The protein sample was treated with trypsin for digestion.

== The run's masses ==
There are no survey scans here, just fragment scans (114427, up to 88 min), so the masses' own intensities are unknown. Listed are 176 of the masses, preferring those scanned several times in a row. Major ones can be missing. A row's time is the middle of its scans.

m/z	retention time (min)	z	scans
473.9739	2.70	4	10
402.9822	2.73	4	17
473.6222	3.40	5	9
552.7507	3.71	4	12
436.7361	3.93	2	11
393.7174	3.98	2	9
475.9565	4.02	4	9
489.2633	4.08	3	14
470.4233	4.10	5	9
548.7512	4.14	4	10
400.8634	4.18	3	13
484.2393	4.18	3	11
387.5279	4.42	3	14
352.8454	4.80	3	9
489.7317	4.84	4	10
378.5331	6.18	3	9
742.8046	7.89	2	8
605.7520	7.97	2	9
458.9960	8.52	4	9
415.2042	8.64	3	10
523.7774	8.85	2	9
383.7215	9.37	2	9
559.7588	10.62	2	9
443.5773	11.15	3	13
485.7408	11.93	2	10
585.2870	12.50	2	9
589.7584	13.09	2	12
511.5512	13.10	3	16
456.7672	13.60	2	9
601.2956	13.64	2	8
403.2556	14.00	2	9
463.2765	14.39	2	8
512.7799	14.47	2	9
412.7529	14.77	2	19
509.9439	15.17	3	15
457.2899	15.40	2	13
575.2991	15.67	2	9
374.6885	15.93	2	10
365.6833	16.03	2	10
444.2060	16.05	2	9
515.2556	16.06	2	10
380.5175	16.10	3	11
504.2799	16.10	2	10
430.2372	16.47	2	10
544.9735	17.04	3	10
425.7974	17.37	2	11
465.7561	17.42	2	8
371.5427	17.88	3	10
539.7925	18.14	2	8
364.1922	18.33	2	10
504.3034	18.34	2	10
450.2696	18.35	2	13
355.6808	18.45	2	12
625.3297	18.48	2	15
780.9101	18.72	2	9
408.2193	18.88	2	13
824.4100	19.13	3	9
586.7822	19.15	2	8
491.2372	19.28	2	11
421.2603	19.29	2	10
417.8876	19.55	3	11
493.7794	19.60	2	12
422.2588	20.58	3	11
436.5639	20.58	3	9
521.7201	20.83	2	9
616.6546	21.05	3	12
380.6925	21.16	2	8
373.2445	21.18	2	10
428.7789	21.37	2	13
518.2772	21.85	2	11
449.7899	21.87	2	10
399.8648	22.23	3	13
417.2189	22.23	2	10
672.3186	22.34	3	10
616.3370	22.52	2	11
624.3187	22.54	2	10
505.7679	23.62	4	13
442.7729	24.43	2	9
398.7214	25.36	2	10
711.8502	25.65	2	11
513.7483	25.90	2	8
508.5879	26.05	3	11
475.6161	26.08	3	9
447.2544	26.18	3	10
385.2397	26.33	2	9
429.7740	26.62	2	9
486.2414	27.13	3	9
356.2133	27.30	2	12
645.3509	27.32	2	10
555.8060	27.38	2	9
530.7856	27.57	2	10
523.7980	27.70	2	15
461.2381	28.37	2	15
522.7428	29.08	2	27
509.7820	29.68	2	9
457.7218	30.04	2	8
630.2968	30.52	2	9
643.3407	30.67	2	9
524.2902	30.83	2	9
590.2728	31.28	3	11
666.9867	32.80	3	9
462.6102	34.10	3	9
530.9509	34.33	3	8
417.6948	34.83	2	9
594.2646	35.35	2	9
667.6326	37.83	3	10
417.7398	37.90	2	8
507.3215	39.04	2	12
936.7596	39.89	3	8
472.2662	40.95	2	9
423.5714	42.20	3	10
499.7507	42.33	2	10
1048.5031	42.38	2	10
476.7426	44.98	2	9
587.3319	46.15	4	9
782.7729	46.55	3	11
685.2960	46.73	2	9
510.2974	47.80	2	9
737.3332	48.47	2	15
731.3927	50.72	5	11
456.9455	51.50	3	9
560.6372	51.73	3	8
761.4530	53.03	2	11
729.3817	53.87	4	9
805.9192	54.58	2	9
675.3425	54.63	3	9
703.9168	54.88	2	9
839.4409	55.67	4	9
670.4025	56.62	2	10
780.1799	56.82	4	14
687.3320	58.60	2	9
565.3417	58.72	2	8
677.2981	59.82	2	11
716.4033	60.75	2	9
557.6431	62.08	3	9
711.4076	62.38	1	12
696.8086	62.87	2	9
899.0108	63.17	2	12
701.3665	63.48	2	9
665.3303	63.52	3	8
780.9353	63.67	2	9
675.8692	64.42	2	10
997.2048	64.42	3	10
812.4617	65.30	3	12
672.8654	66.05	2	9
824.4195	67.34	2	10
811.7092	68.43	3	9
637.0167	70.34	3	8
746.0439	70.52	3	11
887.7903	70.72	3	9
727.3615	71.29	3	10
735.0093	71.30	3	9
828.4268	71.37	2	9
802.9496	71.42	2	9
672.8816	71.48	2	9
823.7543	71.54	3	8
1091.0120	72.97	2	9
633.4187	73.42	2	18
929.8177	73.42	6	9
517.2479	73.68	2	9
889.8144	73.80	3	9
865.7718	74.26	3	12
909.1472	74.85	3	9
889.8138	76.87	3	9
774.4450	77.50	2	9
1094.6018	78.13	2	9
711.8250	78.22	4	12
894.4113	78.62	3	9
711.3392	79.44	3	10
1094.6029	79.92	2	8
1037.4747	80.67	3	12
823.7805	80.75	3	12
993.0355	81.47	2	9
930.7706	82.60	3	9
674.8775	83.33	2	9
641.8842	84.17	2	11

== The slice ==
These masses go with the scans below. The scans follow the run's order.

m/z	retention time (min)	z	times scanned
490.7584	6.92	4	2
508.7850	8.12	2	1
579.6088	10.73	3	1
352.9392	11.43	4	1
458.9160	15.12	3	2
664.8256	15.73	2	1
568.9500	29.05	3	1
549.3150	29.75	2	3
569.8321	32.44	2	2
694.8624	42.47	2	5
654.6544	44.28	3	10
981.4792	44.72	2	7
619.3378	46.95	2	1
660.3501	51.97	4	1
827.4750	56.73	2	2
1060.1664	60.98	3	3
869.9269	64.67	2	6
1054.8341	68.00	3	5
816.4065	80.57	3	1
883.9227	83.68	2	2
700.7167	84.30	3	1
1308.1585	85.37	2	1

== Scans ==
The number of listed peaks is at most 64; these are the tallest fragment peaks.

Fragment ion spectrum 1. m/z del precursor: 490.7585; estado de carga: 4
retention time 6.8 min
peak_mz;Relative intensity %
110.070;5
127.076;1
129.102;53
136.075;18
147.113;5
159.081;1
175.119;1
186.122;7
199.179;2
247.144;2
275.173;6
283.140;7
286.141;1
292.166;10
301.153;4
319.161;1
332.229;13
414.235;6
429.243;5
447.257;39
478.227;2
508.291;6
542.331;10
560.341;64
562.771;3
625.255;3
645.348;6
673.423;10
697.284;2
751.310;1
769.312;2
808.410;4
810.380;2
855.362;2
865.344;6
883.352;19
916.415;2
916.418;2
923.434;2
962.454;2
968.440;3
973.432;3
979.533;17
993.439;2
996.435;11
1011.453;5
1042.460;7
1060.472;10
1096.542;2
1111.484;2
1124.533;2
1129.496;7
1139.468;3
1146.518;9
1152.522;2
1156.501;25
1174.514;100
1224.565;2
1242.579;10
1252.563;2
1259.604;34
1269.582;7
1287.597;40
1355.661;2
Candidate: YKGEVSHDGSNLIIN(+0.98)GKK
Posterior probability: 0.90
Interpreted peaks: {"147.113": "y(1)", "332.229": "y(3)", "447.257": "y(4)", "560.341": "y(5)", "673.423": "y(6)", "292.166": "b(2)", "478.227": "b(4)", "916.415": "b(8)", "973.432": "b(9)", "1060.472": "b(10)", "1174.514": "b(11)", "1287.597": "b(12)", "129.102": "y(1)-H2O", "429.243": "y(4)-H2O", "1042.460": "b(10)-H2O", "1156.501": "b(11)-H2O", "1269.582": "b(12)-H2O", "1146.518": "a(11)", "1259.604": "a(12)", "186.122": "internal-KG", "286.141": "internal-GEV", "301.153": "internal-N(+0.98)GK", "414.235": "internal-KGEV", "110.070": "immonium H", "136.075": "immonium Y"}

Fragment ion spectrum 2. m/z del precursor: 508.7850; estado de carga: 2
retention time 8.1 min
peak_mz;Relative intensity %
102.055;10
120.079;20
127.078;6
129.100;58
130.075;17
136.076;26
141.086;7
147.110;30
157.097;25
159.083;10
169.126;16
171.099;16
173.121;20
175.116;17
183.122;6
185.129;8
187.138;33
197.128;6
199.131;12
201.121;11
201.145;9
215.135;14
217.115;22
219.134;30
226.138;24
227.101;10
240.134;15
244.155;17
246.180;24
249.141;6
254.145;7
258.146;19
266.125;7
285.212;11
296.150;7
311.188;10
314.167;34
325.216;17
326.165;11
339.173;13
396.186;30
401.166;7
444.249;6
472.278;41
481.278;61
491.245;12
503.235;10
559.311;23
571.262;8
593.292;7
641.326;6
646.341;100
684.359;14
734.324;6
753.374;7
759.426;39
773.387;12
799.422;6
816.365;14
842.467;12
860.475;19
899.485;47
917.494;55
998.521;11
Candidate: VGTLSSPEVK
Posterior probability: 0.99
Interpreted peaks: {"147.110": "y(1)", "246.180": "y(2)", "472.278": "y(4)", "559.311": "y(5)", "646.341": "y(6)", "759.426": "y(7)", "860.475": "y(8)", "917.494": "y(9)", "157.097": "b(2)", "258.146": "b(3)", "842.467": "y(8)-H2O", "899.485": "y(9)-H2O", "240.134": "b(3)-H2O", "753.374": "b(8)-H2O", "401.166": "internal-SSPE", "102.055": "immonium E"}

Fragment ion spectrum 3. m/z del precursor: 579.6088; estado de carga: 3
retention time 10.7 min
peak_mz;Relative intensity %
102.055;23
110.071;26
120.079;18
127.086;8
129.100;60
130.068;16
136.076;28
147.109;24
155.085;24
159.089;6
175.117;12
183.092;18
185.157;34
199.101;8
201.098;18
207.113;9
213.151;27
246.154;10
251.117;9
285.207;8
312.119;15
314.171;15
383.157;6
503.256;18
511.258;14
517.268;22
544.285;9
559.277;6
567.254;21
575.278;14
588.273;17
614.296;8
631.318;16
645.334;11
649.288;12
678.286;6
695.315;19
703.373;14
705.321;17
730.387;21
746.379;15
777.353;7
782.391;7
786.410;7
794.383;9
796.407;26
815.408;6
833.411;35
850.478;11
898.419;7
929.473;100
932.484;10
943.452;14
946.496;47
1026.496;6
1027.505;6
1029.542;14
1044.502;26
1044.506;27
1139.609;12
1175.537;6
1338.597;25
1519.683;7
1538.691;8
Candidate: LQHVNFGM(+15.99)VQGM(+15.99)STR
Posterior probability: 0.90
Interpreted peaks: {"175.117": "y(1)", "567.254": "y(5)", "695.315": "y(6)", "794.383": "y(7)", "796.407": "b(7)", "943.452": "b(8)", "614.296": "b(11)++", "503.256": "y(5)-CH4SO", "631.318": "y(6)-CH4SO", "678.286": "y(6)-NH3", "730.387": "y(7)-CH4SO", "777.353": "y(7)-NH3", "110.071": "immonium H", "120.079": "immonium F"}

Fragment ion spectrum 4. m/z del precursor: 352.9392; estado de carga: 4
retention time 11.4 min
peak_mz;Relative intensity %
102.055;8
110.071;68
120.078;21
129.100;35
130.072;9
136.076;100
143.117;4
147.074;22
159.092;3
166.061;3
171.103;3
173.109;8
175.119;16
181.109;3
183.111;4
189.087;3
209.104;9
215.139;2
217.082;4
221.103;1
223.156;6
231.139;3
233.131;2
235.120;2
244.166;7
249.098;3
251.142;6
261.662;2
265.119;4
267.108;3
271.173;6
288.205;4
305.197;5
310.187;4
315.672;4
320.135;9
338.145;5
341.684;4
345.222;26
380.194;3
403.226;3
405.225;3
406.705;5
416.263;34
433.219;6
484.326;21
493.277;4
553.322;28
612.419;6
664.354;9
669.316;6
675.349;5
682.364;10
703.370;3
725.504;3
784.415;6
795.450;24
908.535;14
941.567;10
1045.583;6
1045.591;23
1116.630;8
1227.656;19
Candidate: YEAHILEHAGIR
Posterior probability: 0.99
Interpreted peaks: {"175.119": "y(1)", "288.205": "y(2)", "345.222": "y(3)", "416.263": "y(4)", "553.322": "y(5)", "682.364": "y(6)", "341.684": "y(6)++", "795.450": "y(7)", "908.535": "y(8)", "1045.591": "y(9)", "1116.630": "y(10)", "664.354": "y(6)-H2O", "1227.656": "y(11)-H2O", "265.119": "a(2)", "181.109": "internal-AH-CO", "209.104": "internal-AH", "249.098": "internal-EH-H2O", "267.108": "internal-EH", "320.135": "internal-EAH-H2O", "338.145": "internal-EAH", "380.194": "internal-LEH", "493.277": "internal-HILE", "102.055": "immonium E", "110.071": "immonium H", "136.076": "immonium Y"}

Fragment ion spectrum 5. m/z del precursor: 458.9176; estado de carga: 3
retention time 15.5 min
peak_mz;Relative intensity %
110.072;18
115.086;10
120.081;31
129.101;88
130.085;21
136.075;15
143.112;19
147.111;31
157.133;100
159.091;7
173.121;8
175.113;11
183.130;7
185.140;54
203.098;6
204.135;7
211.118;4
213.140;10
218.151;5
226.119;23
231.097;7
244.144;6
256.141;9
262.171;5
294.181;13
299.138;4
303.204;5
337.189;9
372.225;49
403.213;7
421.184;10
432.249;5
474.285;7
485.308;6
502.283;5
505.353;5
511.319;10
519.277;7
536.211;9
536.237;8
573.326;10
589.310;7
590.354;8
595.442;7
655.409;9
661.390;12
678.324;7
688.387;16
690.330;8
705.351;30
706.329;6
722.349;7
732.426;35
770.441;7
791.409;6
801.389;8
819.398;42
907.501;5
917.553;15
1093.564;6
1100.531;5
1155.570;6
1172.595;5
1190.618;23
Candidate: AIPGEHN(+0.98)GIIPQK
Posterior probability: 0.99
Interpreted peaks: {"147.111": "y(1)", "372.225": "y(3)", "485.308": "y(4)", "655.409": "y(6)", "770.441": "y(7)", "907.501": "y(8)", "1093.564": "y(10)", "1190.618": "y(11)", "129.101": "y(1)-H2O", "130.085": "y(1)-NH3", "157.133": "a(2)", "421.184": "internal-PGEH", "536.211": "internal-PGEHN(+0.98)", "110.072": "immonium H"}

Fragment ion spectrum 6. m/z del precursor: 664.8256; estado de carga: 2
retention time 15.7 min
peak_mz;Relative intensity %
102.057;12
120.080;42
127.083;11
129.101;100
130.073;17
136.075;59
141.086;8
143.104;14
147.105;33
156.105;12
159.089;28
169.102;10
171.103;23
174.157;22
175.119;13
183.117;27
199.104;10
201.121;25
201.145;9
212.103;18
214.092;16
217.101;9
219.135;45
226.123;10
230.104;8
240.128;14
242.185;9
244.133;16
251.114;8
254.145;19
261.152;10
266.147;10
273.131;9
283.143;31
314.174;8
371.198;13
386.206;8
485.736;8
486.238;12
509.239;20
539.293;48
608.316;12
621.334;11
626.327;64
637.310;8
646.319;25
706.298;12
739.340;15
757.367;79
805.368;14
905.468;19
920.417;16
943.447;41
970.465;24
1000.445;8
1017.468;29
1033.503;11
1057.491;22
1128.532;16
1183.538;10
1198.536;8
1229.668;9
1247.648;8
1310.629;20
Candidate: LSANWMSPASHK
Posterior probability: 0.99
Interpreted peaks: {"371.198": "y(3)", "539.293": "y(5)", "626.327": "y(6)", "757.367": "y(7)", "943.447": "y(8)", "1057.491": "y(9)", "1128.532": "y(10)", "201.121": "b(2)", "386.206": "b(4)", "129.101": "y(1)-H2O", "608.316": "y(6)-H2O", "1198.536": "y(11)-NH3", "254.145": "b(3)-H2O"}

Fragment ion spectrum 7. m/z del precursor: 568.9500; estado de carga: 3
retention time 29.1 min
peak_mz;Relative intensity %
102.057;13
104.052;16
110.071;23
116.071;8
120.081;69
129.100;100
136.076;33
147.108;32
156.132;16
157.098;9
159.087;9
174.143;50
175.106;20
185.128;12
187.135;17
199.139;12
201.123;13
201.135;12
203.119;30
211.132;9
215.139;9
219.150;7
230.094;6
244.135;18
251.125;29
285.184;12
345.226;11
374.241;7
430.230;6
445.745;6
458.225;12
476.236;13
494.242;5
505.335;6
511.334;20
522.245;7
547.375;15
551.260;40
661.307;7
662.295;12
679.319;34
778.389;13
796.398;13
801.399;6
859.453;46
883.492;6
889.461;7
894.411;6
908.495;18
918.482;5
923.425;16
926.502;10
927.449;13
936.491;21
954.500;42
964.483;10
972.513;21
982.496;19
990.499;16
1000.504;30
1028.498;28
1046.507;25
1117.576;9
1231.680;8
Candidate: LQHVNFGMVQGMSTR
Posterior probability: 0.90
Interpreted peaks: {"494.242": "y(4)", "551.260": "y(5)", "679.319": "y(6)", "778.389": "y(7)", "796.398": "b(7)", "927.449": "b(8)", "661.307": "y(6)-H2O", "662.295": "y(6)-NH3", "104.052": "immonium M", "110.071": "immonium H", "120.081": "immonium F"}

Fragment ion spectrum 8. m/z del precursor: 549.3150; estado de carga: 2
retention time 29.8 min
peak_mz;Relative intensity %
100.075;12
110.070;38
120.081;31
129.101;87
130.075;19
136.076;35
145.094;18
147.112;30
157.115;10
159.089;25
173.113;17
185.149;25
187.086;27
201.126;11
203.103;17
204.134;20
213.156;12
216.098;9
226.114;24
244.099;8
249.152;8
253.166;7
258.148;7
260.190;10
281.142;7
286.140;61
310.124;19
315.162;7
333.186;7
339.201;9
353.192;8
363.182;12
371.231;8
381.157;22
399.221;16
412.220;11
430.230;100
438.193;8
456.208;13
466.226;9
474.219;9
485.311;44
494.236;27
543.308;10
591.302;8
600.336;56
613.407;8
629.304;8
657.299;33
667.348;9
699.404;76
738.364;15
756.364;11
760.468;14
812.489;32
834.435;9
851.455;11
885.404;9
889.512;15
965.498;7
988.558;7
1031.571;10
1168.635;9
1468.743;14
Candidate: ADVIVGLPEGK
Posterior probability: 0.99
Interpreted peaks: {"147.112": "y(1)", "204.134": "y(2)", "430.230": "y(4)", "543.308": "y(5)", "600.336": "y(6)", "699.404": "y(7)", "812.489": "y(8)", "286.140": "b(3)", "399.221": "b(4)", "129.101": "y(1)-H2O", "412.220": "y(4)-H2O", "258.148": "a(3)", "371.231": "a(4)"}

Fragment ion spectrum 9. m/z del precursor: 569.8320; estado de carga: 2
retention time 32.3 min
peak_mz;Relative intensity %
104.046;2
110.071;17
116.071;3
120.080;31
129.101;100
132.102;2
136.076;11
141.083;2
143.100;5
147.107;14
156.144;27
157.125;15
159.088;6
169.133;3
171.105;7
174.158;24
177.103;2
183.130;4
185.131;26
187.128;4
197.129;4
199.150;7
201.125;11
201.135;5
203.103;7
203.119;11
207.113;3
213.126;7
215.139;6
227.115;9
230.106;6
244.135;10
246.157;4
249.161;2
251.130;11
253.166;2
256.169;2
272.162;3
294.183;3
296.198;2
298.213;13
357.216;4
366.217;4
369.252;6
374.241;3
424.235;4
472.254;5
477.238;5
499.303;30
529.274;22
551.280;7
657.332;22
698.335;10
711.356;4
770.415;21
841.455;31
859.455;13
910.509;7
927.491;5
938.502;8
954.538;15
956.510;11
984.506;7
Candidate: ALLALQGPEAR
Posterior probability: 0.99
Interpreted peaks: {"246.157": "y(2)", "472.254": "y(4)", "529.274": "y(5)", "657.332": "y(6)", "770.415": "y(7)", "841.455": "y(8)", "954.538": "y(9)", "185.131": "b(2)", "298.213": "b(3)", "369.252": "b(4)"}

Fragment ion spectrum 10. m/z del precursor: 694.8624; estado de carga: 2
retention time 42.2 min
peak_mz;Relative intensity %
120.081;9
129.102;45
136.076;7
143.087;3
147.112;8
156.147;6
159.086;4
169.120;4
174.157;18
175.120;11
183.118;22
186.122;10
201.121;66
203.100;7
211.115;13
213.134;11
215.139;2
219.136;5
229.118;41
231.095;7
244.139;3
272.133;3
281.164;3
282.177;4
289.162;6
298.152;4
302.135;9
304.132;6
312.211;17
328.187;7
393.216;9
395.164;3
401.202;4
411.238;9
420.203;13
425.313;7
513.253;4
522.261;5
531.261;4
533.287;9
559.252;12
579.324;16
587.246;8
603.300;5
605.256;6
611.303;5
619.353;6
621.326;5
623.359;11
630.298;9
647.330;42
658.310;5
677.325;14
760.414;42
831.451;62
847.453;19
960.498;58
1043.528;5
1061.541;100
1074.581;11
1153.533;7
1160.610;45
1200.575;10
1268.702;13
Candidate: EVVTEAINIMNR
Posterior probability: 0.99
Interpreted peaks: {"175.120": "y(1)", "289.162": "y(2)", "420.203": "y(3)", "533.287": "y(4)", "647.330": "y(5)", "760.414": "y(6)", "831.451": "y(7)", "960.498": "y(8)", "1061.541": "y(9)", "1160.610": "y(10)", "229.118": "b(2)", "328.187": "b(3)", "272.133": "y(2)-NH3", "630.298": "y(5)-NH3", "1043.528": "y(9)-H2O", "611.303": "b(6)-H2O", "201.121": "a(2)", "231.095": "internal-TE", "302.135": "internal-TEA", "401.202": "internal-VTEA"}

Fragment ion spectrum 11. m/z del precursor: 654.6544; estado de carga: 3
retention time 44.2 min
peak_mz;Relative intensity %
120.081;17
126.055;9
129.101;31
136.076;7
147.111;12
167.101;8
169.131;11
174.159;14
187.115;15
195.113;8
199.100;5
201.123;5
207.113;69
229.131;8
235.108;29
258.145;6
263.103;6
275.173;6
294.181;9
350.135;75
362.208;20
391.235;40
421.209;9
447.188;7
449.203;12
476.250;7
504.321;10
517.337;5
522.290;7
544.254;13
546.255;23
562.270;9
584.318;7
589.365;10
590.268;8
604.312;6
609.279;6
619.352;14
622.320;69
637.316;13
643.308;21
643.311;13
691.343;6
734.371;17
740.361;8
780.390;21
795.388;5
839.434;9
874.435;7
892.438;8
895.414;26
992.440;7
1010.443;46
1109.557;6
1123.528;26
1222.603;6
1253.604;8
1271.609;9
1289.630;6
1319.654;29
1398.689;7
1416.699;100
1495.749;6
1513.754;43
Candidate: SFDVPPPVIDDASPYSQK
Posterior probability: 0.99
Interpreted peaks: {"147.111": "y(1)", "275.173": "y(2)", "362.208": "y(3)", "622.320": "y(5)", "780.390": "y(7)", "895.414": "y(8)", "1010.443": "y(9)", "1123.528": "y(10)", "562.270": "y(10)++", "1222.603": "y(11)", "1319.654": "y(12)", "1416.699": "y(13)", "1513.754": "y(14)", "235.108": "b(2)", "350.135": "b(3)", "449.203": "b(4)", "546.255": "b(5)", "643.308": "b(6)", "740.361": "b(7)", "839.434": "b(8)", "1253.604": "b(12)", "129.101": "y(1)-H2O", "258.145": "y(2)-NH3", "604.312": "y(5)-H2O", "691.343": "y(6)-H2O", "992.440": "y(9)-H2O", "1398.689": "y(13)-H2O", "1495.749": "y(14)-H2O", "207.113": "a(2)", "421.209": "a(4)", "195.113": "internal-PP", "263.103": "internal-FD", "294.181": "internal-VPP", "391.235": "internal-VPPP", "504.321": "internal-PPPVI", "522.290": "internal-PPVID", "637.316": "internal-PPVIDD", "120.081": "immonium F", "136.076": "immonium Y"}

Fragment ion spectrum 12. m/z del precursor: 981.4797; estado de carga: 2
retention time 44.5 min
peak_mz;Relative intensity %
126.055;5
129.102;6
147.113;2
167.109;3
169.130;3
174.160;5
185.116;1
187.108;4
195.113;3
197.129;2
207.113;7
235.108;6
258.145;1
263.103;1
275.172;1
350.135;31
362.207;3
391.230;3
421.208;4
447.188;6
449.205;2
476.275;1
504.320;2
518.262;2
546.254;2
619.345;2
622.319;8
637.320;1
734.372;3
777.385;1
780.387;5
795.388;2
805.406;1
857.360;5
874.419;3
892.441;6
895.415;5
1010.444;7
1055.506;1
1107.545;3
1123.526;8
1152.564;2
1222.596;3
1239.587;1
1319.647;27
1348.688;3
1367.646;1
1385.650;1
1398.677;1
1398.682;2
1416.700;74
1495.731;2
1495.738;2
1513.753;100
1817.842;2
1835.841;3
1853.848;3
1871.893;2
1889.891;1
The same neutral mass as scan 11, at another charge and at about the same time. The peaks in common include scan 11's y(7), y(8), y(9), y(10), y(11), y(12), y(13) and y(14).
Candidate: SFDVPPPVIDDASPYSQK
Posterior probability: 0.99
Interpreted peaks: {"147.113": "y(1)", "275.172": "y(2)", "362.207": "y(3)", "622.319": "y(5)", "780.387": "y(7)", "895.415": "y(8)", "1010.444": "y(9)", "1123.526": "y(10)", "1222.596": "y(11)", "1319.647": "y(12)", "1416.700": "y(13)", "1513.753": "y(14)", "235.108": "b(2)", "350.135": "b(3)", "449.205": "b(4)", "546.254": "b(5)", "129.102": "y(1)-H2O", "258.145": "y(2)-NH3", "1398.682": "y(13)-H2O", "1495.738": "y(14)-H2O", "207.113": "a(2)", "421.208": "a(4)", "518.262": "a(5)", "195.113": "internal-PP", "197.129": "internal-VP", "263.103": "internal-FD", "504.320": "internal-PPPVI", "619.345": "internal-PPPVID", "637.320": "internal-PPVIDD"}

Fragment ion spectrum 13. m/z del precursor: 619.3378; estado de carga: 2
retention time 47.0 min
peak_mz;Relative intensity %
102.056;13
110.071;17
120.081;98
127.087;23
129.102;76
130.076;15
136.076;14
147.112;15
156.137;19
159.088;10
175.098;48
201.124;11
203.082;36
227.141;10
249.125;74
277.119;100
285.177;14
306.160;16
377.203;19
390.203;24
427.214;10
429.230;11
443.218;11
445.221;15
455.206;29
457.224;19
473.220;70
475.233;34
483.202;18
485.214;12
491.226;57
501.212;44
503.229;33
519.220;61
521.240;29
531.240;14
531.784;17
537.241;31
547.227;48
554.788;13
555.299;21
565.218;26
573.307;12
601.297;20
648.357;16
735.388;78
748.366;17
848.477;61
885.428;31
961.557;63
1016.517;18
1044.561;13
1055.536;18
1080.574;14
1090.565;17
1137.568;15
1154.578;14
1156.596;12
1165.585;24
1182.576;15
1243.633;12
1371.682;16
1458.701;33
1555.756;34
Candidate: FELLSSALTEK
Posterior probability: 0.99
Interpreted peaks: {"147.112": "y(1)", "377.203": "y(3)", "648.357": "y(6)", "735.388": "y(7)", "848.477": "y(8)", "961.557": "y(9)", "277.119": "b(2)", "390.203": "b(3)", "129.102": "y(1)-H2O", "249.125": "a(2)", "102.056": "immonium E", "120.081": "immonium F"}

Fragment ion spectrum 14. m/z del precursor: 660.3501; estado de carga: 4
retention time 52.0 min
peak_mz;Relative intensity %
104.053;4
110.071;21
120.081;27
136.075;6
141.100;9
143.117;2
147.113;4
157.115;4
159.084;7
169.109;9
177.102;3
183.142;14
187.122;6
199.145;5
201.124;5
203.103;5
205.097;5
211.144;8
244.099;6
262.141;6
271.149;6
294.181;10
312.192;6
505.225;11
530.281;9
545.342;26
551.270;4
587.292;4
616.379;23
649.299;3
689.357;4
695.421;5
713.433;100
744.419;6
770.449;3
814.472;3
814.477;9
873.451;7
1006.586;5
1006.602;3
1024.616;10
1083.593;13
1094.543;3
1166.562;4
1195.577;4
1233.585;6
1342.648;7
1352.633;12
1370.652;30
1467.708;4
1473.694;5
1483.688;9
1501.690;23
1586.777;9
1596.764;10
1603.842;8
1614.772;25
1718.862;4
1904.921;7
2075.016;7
Candidate: FGTNTEYIHGIHMLPLTPASGLIR
Posterior probability: 0.90
Interpreted peaks: {"545.342": "y(5)", "616.379": "y(6)", "713.433": "y(7)", "814.477": "y(8)", "1024.616": "y(10)", "205.097": "b(2)", "1233.585": "b(11)", "1370.652": "b(12)", "1501.690": "b(13)", "1614.772": "b(14)", "695.421": "y(7)-H2O", "1006.602": "y(10)-H2O", "1352.633": "b(12)-H2O", "1483.688": "b(13)-H2O", "1596.764": "b(14)-H2O", "177.102": "a(2)", "1342.648": "a(12)", "1473.694": "a(13)", "1586.777": "a(14)", "211.144": "internal-LP", "294.181": "internal-PLT-H2O", "312.192": "internal-PLT", "104.053": "immonium M", "110.071": "immonium H", "120.081": "immonium F", "136.075": "immonium Y"}

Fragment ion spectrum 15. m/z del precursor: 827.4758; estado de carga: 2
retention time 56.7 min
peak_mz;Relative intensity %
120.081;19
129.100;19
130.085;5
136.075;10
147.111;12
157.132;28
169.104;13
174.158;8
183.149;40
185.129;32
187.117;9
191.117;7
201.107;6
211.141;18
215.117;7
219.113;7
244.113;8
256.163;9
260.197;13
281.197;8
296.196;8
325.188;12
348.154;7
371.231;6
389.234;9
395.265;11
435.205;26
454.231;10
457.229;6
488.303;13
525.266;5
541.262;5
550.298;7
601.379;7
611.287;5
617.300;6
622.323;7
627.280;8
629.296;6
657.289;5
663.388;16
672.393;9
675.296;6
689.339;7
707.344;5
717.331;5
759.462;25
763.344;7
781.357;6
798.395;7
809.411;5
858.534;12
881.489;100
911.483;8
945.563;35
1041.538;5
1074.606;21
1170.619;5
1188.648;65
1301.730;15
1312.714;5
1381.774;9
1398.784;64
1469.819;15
Candidate: AIAPINESVSAIVELK
Posterior probability: 0.99
Interpreted peaks: {"147.111": "y(1)", "260.197": "y(2)", "488.303": "y(4)", "759.462": "y(7)", "858.534": "y(8)", "945.563": "y(9)", "1074.606": "y(10)", "1188.648": "y(11)", "1301.730": "y(12)", "1398.784": "y(13)", "1469.819": "y(14)", "185.129": "b(2)", "256.163": "b(3)", "130.085": "y(1)-NH3", "371.231": "y(3)-H2O", "157.132": "a(2)", "325.188": "internal-PIN", "395.265": "internal-IAPI", "454.231": "internal-PINE", "541.262": "internal-PINES"}

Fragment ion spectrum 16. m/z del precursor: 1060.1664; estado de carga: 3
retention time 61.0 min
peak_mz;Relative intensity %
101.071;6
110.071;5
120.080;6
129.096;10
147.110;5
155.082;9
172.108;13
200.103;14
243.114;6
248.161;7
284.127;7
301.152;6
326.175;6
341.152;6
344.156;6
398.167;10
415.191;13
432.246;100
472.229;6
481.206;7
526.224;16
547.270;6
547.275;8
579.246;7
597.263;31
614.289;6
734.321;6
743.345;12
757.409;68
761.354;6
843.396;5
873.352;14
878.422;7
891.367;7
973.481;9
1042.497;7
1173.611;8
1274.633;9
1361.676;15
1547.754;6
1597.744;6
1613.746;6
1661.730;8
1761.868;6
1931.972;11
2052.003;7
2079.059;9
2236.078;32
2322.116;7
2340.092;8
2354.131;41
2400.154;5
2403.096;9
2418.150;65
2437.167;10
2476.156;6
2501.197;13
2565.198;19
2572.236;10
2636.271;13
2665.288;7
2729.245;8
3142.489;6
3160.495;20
Candidate: QATGGQAFPQM(+15.99)VFDHWSTLSTDPLDPSTK
Posterior probability: 0.99
Interpreted peaks: {"248.161": "y(2)", "432.246": "y(4)", "547.270": "y(5)", "757.409": "y(7)", "973.481": "y(9)", "1173.611": "y(11)", "1274.633": "y(12)", "1361.676": "y(13)", "1547.754": "y(14)", "2418.150": "y(21)", "2565.198": "y(22)", "2636.271": "y(23)", "200.103": "b(2)", "301.152": "b(3)", "415.191": "b(5)", "614.289": "b(7)", "761.354": "b(8)", "1042.497": "y(10)-H2O", "2354.131": "y(21)-CH4SO", "2400.154": "y(21)-H2O", "2501.197": "y(22)-CH4SO", "2572.236": "y(23)-CH4SO", "284.127": "b(3)-NH3", "341.152": "b(4)-NH3", "398.167": "b(5)-NH3", "526.224": "b(6)-NH3", "597.263": "b(7)-NH3", "743.345": "b(8)-H2O", "1613.746": "b(15)-H2O", "2729.245": "b(25)-H2O", "101.071": "a(1)", "172.108": "a(2)", "344.156": "internal-TGGQ", "734.321": "internal-PQM(+15.99)VFD", "110.071": "immonium H", "120.080": "immonium F"}

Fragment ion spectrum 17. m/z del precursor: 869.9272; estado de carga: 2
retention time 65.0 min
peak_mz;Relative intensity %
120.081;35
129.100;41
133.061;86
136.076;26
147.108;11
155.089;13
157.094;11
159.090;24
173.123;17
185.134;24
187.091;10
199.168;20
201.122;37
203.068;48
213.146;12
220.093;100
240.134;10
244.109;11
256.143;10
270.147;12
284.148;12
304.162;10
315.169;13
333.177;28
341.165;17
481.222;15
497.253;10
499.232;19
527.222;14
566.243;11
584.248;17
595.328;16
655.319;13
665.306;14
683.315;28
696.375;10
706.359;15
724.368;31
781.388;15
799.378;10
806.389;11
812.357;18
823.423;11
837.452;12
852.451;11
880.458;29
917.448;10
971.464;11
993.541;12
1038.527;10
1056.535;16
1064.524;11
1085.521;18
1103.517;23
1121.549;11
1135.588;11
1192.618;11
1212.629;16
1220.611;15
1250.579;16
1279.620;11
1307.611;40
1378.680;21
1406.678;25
Candidate: ADGPWGVEKYFGVLSN
Posterior probability: 0.99
Interpreted peaks: {"133.061": "y(1)", "220.093": "y(2)", "333.177": "y(3)", "1056.535": "y(9)", "1212.629": "y(11)", "527.222": "b(5)", "584.248": "b(6)", "683.315": "b(7)", "812.357": "b(8)", "1103.517": "b(10)", "1250.579": "b(11)", "1307.611": "b(12)", "1406.678": "b(13)", "203.068": "y(2)-NH3", "315.169": "y(3)-H2O", "781.388": "y(7)-H2O", "1038.527": "y(9)-H2O", "566.243": "b(6)-H2O", "665.306": "b(7)-H2O", "499.232": "a(5)", "655.319": "a(7)", "1279.620": "a(12)", "1378.680": "a(13)", "201.122": "internal-LS", "244.109": "internal-WG", "120.081": "immonium F", "136.076": "immonium Y", "159.090": "immonium W"}

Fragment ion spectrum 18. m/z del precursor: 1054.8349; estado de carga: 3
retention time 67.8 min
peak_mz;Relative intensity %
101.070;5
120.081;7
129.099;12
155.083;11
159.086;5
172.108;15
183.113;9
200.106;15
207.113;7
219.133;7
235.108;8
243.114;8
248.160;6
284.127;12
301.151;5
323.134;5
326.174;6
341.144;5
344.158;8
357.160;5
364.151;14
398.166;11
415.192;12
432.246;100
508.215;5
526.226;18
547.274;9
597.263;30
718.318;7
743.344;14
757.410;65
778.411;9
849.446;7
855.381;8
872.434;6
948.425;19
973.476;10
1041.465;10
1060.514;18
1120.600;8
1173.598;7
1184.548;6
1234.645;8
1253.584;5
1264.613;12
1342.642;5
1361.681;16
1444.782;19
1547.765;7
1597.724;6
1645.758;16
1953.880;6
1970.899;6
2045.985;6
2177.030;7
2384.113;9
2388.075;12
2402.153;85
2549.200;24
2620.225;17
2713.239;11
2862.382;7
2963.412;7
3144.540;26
Compared with scan 16, the neutral mass is about 15.99 Da lighter. Recurring here: that scan's y(2), y(4), y(5), y(7), y(9), y(11), y(13) and y(14). Moved by the same mass: scan 16's y(21) to 2402.153, y(22) to 2549.200, y(23) to 2620.225.
Candidate: QATGGQAFPQMVFDHWSTLSTDPLDPSTK
Posterior probability: 0.99
Interpreted peaks: {"248.160": "y(2)", "432.246": "y(4)", "547.274": "y(5)", "757.410": "y(7)", "872.434": "y(8)", "973.476": "y(9)", "1060.514": "y(10)", "1173.598": "y(11)", "1361.681": "y(13)", "1547.765": "y(14)", "2045.985": "y(18)", "2177.030": "y(19)", "2402.153": "y(21)", "2549.200": "y(22)", "2620.225": "y(23)", "2862.382": "y(26)", "2963.412": "y(27)", "200.106": "b(2)", "301.151": "b(3)", "415.192": "b(5)", "2384.113": "y(21)-H2O", "284.127": "b(3)-NH3", "341.144": "b(4)-NH3", "398.166": "b(5)-NH3", "526.226": "b(6)-NH3", "597.263": "b(7)-NH3", "743.344": "b(8)-H2O", "1597.724": "b(15)-H2O", "2388.075": "b(22)-H2O", "2713.239": "b(25)-H2O", "101.070": "a(1)", "172.108": "a(2)", "326.174": "internal-DPL", "344.158": "internal-TGGQ", "357.160": "internal-PQM", "120.081": "immonium F"}

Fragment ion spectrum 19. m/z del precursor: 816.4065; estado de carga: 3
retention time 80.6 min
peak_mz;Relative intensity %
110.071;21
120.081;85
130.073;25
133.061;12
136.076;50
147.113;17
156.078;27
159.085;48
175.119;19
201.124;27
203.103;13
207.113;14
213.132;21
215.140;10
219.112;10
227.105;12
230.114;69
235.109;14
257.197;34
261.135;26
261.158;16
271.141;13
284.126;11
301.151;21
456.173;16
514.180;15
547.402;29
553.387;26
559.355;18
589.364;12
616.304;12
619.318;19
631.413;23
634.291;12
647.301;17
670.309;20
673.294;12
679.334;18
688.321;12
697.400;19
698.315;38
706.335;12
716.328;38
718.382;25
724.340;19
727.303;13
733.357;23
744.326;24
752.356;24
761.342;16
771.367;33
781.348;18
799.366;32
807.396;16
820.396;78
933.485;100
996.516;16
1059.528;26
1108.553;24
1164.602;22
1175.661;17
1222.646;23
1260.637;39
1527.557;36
Candidate: NGVNDWLSSTLGGNVLSNMAIER
Posterior probability: 0.90
Interpreted peaks: {"175.119": "y(1)", "619.318": "y(5)", "733.357": "y(6)", "820.396": "y(7)", "933.485": "y(8)", "1260.637": "y(12)", "271.141": "b(3)", "799.366": "b(7)", "716.328": "y(6)-NH3", "781.348": "b(7)-H2O"}

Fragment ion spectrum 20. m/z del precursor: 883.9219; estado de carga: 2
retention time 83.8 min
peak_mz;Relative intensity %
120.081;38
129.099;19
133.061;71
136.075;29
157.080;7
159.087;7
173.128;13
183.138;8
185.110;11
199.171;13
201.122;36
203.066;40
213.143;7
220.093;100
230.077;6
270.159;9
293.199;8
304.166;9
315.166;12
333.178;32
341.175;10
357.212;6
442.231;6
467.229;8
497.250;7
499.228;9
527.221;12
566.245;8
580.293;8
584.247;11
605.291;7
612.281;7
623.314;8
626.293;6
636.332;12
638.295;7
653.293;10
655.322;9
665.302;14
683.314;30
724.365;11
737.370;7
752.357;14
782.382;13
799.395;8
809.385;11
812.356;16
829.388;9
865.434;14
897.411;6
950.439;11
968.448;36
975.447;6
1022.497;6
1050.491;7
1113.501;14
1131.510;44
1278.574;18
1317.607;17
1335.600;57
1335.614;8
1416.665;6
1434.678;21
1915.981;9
Compared with scan 17, this peptide measures about 27.99 Da heavier. The peaks in common include scan 17's b(5), b(6), b(7), b(8), y(1), y(2) and y(3). Moved by the same mass: that scan's b(10) to 1131.510, b(11) to 1278.574, b(12) to 1335.600, b(13) to 1434.678.
Candidate: ADGPWGVEK(+27.99)YFGVLSN
Posterior probability: 0.90
Interpreted peaks: {"133.061": "y(1)", "220.093": "y(2)", "333.178": "y(3)", "636.332": "y(6)", "799.395": "y(7)", "527.221": "b(5)", "584.247": "b(6)", "683.314": "b(7)", "812.356": "b(8)", "968.448": "b(9)", "1131.510": "b(10)", "1278.574": "b(11)", "1335.600": "b(12)", "1434.678": "b(13)", "203.066": "y(2)-NH3", "315.166": "y(3)-H2O", "665.302": "b(7)-H2O", "950.439": "b(9)-H2O", "1113.501": "b(10)-H2O", "1416.665": "b(13)-H2O", "809.385": "b(15)-NH3++", "499.228": "a(5)", "655.322": "a(7)", "173.128": "internal-LS-CO", "201.122": "internal-LS", "304.166": "internal-FGV", "357.212": "internal-GVLS", "442.231": "internal-GVEK(+27.99)", "467.229": "internal-K(+27.99)YF", "120.081": "immonium F", "136.075": "immonium Y"}

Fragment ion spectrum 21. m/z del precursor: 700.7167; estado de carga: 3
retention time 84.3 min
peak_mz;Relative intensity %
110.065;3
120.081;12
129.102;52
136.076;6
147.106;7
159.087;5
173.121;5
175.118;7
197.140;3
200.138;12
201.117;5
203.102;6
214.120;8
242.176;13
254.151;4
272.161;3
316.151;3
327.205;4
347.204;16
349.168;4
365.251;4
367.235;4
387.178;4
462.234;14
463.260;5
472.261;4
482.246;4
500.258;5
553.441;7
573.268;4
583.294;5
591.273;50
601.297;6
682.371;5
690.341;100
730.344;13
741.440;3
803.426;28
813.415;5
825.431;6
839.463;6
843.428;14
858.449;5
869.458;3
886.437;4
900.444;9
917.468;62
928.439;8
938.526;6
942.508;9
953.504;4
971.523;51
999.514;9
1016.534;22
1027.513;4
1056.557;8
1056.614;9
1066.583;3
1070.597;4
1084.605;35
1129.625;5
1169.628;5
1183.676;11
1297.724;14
Candidate: IKPGMTLTEIVNIVEDATR
Posterior probability: 0.98
Interpreted peaks: {"175.118": "y(1)", "347.204": "y(3)", "462.234": "y(4)", "591.273": "y(5)", "690.341": "y(6)", "803.426": "y(7)", "917.468": "y(8)", "1016.534": "y(9)", "1129.625": "y(10)", "741.440": "b(7)", "971.523": "b(9)", "1084.605": "b(10)", "1183.676": "b(11)", "1297.724": "b(12)", "573.268": "y(5)-H2O", "900.444": "y(8)-NH3", "999.514": "y(9)-NH3", "500.258": "y(9)-NH3++", "953.504": "b(9)-H2O", "1056.614": "a(10)", "214.120": "internal-VN", "327.205": "internal-IVN", "601.297": "internal-PGMTLT"}

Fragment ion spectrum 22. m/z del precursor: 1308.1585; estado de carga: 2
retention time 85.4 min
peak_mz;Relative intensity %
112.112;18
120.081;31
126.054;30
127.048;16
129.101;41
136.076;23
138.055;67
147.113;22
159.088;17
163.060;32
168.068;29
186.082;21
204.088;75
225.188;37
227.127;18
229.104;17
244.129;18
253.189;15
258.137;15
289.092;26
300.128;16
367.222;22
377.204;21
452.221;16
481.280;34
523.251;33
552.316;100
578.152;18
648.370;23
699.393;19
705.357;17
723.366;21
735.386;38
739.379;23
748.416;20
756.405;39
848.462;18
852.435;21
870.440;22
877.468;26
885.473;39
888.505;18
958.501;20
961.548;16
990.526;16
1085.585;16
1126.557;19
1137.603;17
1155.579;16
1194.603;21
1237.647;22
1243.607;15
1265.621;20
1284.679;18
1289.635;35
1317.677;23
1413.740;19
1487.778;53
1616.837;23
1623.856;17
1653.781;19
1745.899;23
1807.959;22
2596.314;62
Candidate: AFLSEDGSPSPIEFFLSSDAASIVK isolated at M+1
Posterior probability: 0.80
Also possible: anything else, probability 0.20
Interpreted peaks: {"147.113": "y(1)", "877.468": "y(9)", "1137.603": "y(11)", "1284.679": "y(12)", "1413.740": "y(13)", "1623.856": "y(15)", "1807.959": "y(17)", "129.101": "y(1)-H2O", "120.081": "immonium F"}

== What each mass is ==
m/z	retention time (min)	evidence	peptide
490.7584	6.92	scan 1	YKGEVSHDGSNLIIN(+0.98)GKK
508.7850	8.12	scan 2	VGTLSSPEVK
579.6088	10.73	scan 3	LQHVNFGM(+15.99)VQGM(+15.99)STR
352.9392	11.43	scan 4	YEAHILEHAGIR
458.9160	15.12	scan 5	AIPGEHN(+0.98)GIIPQK
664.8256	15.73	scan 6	LSANWMSPASHK
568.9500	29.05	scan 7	LQHVNFGMVQGMSTR
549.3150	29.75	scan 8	ADVIVGLPEGK
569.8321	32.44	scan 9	ALLALQGPEAR
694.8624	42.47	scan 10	EVVTEAINIMNR
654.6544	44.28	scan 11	SFDVPPPVIDDASPYSQK
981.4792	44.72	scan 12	SFDVPPPVIDDASPYSQK
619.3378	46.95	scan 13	FELLSSALTEK
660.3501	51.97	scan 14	FGTNTEYIHGIHMLPLTPASGLIR
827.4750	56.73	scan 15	AIAPINESVSAIVELK
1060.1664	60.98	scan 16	QATGGQAFPQM(+15.99)VFDHWSTLSTDPLDPSTK
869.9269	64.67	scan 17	ADGPWGVEKYFGVLSN
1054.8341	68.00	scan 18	QATGGQAFPQMVFDHWSTLSTDPLDPSTK
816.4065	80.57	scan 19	NGVNDWLSSTLGGNVLSNMAIER
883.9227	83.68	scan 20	ADGPWGVEK(+27.99)YFGVLSN
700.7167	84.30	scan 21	IKPGMTLTEIVNIVEDATR
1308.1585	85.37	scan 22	AFLSEDGSPSPIEFFLSSDAASIVK isolated at M+1 (uncertain)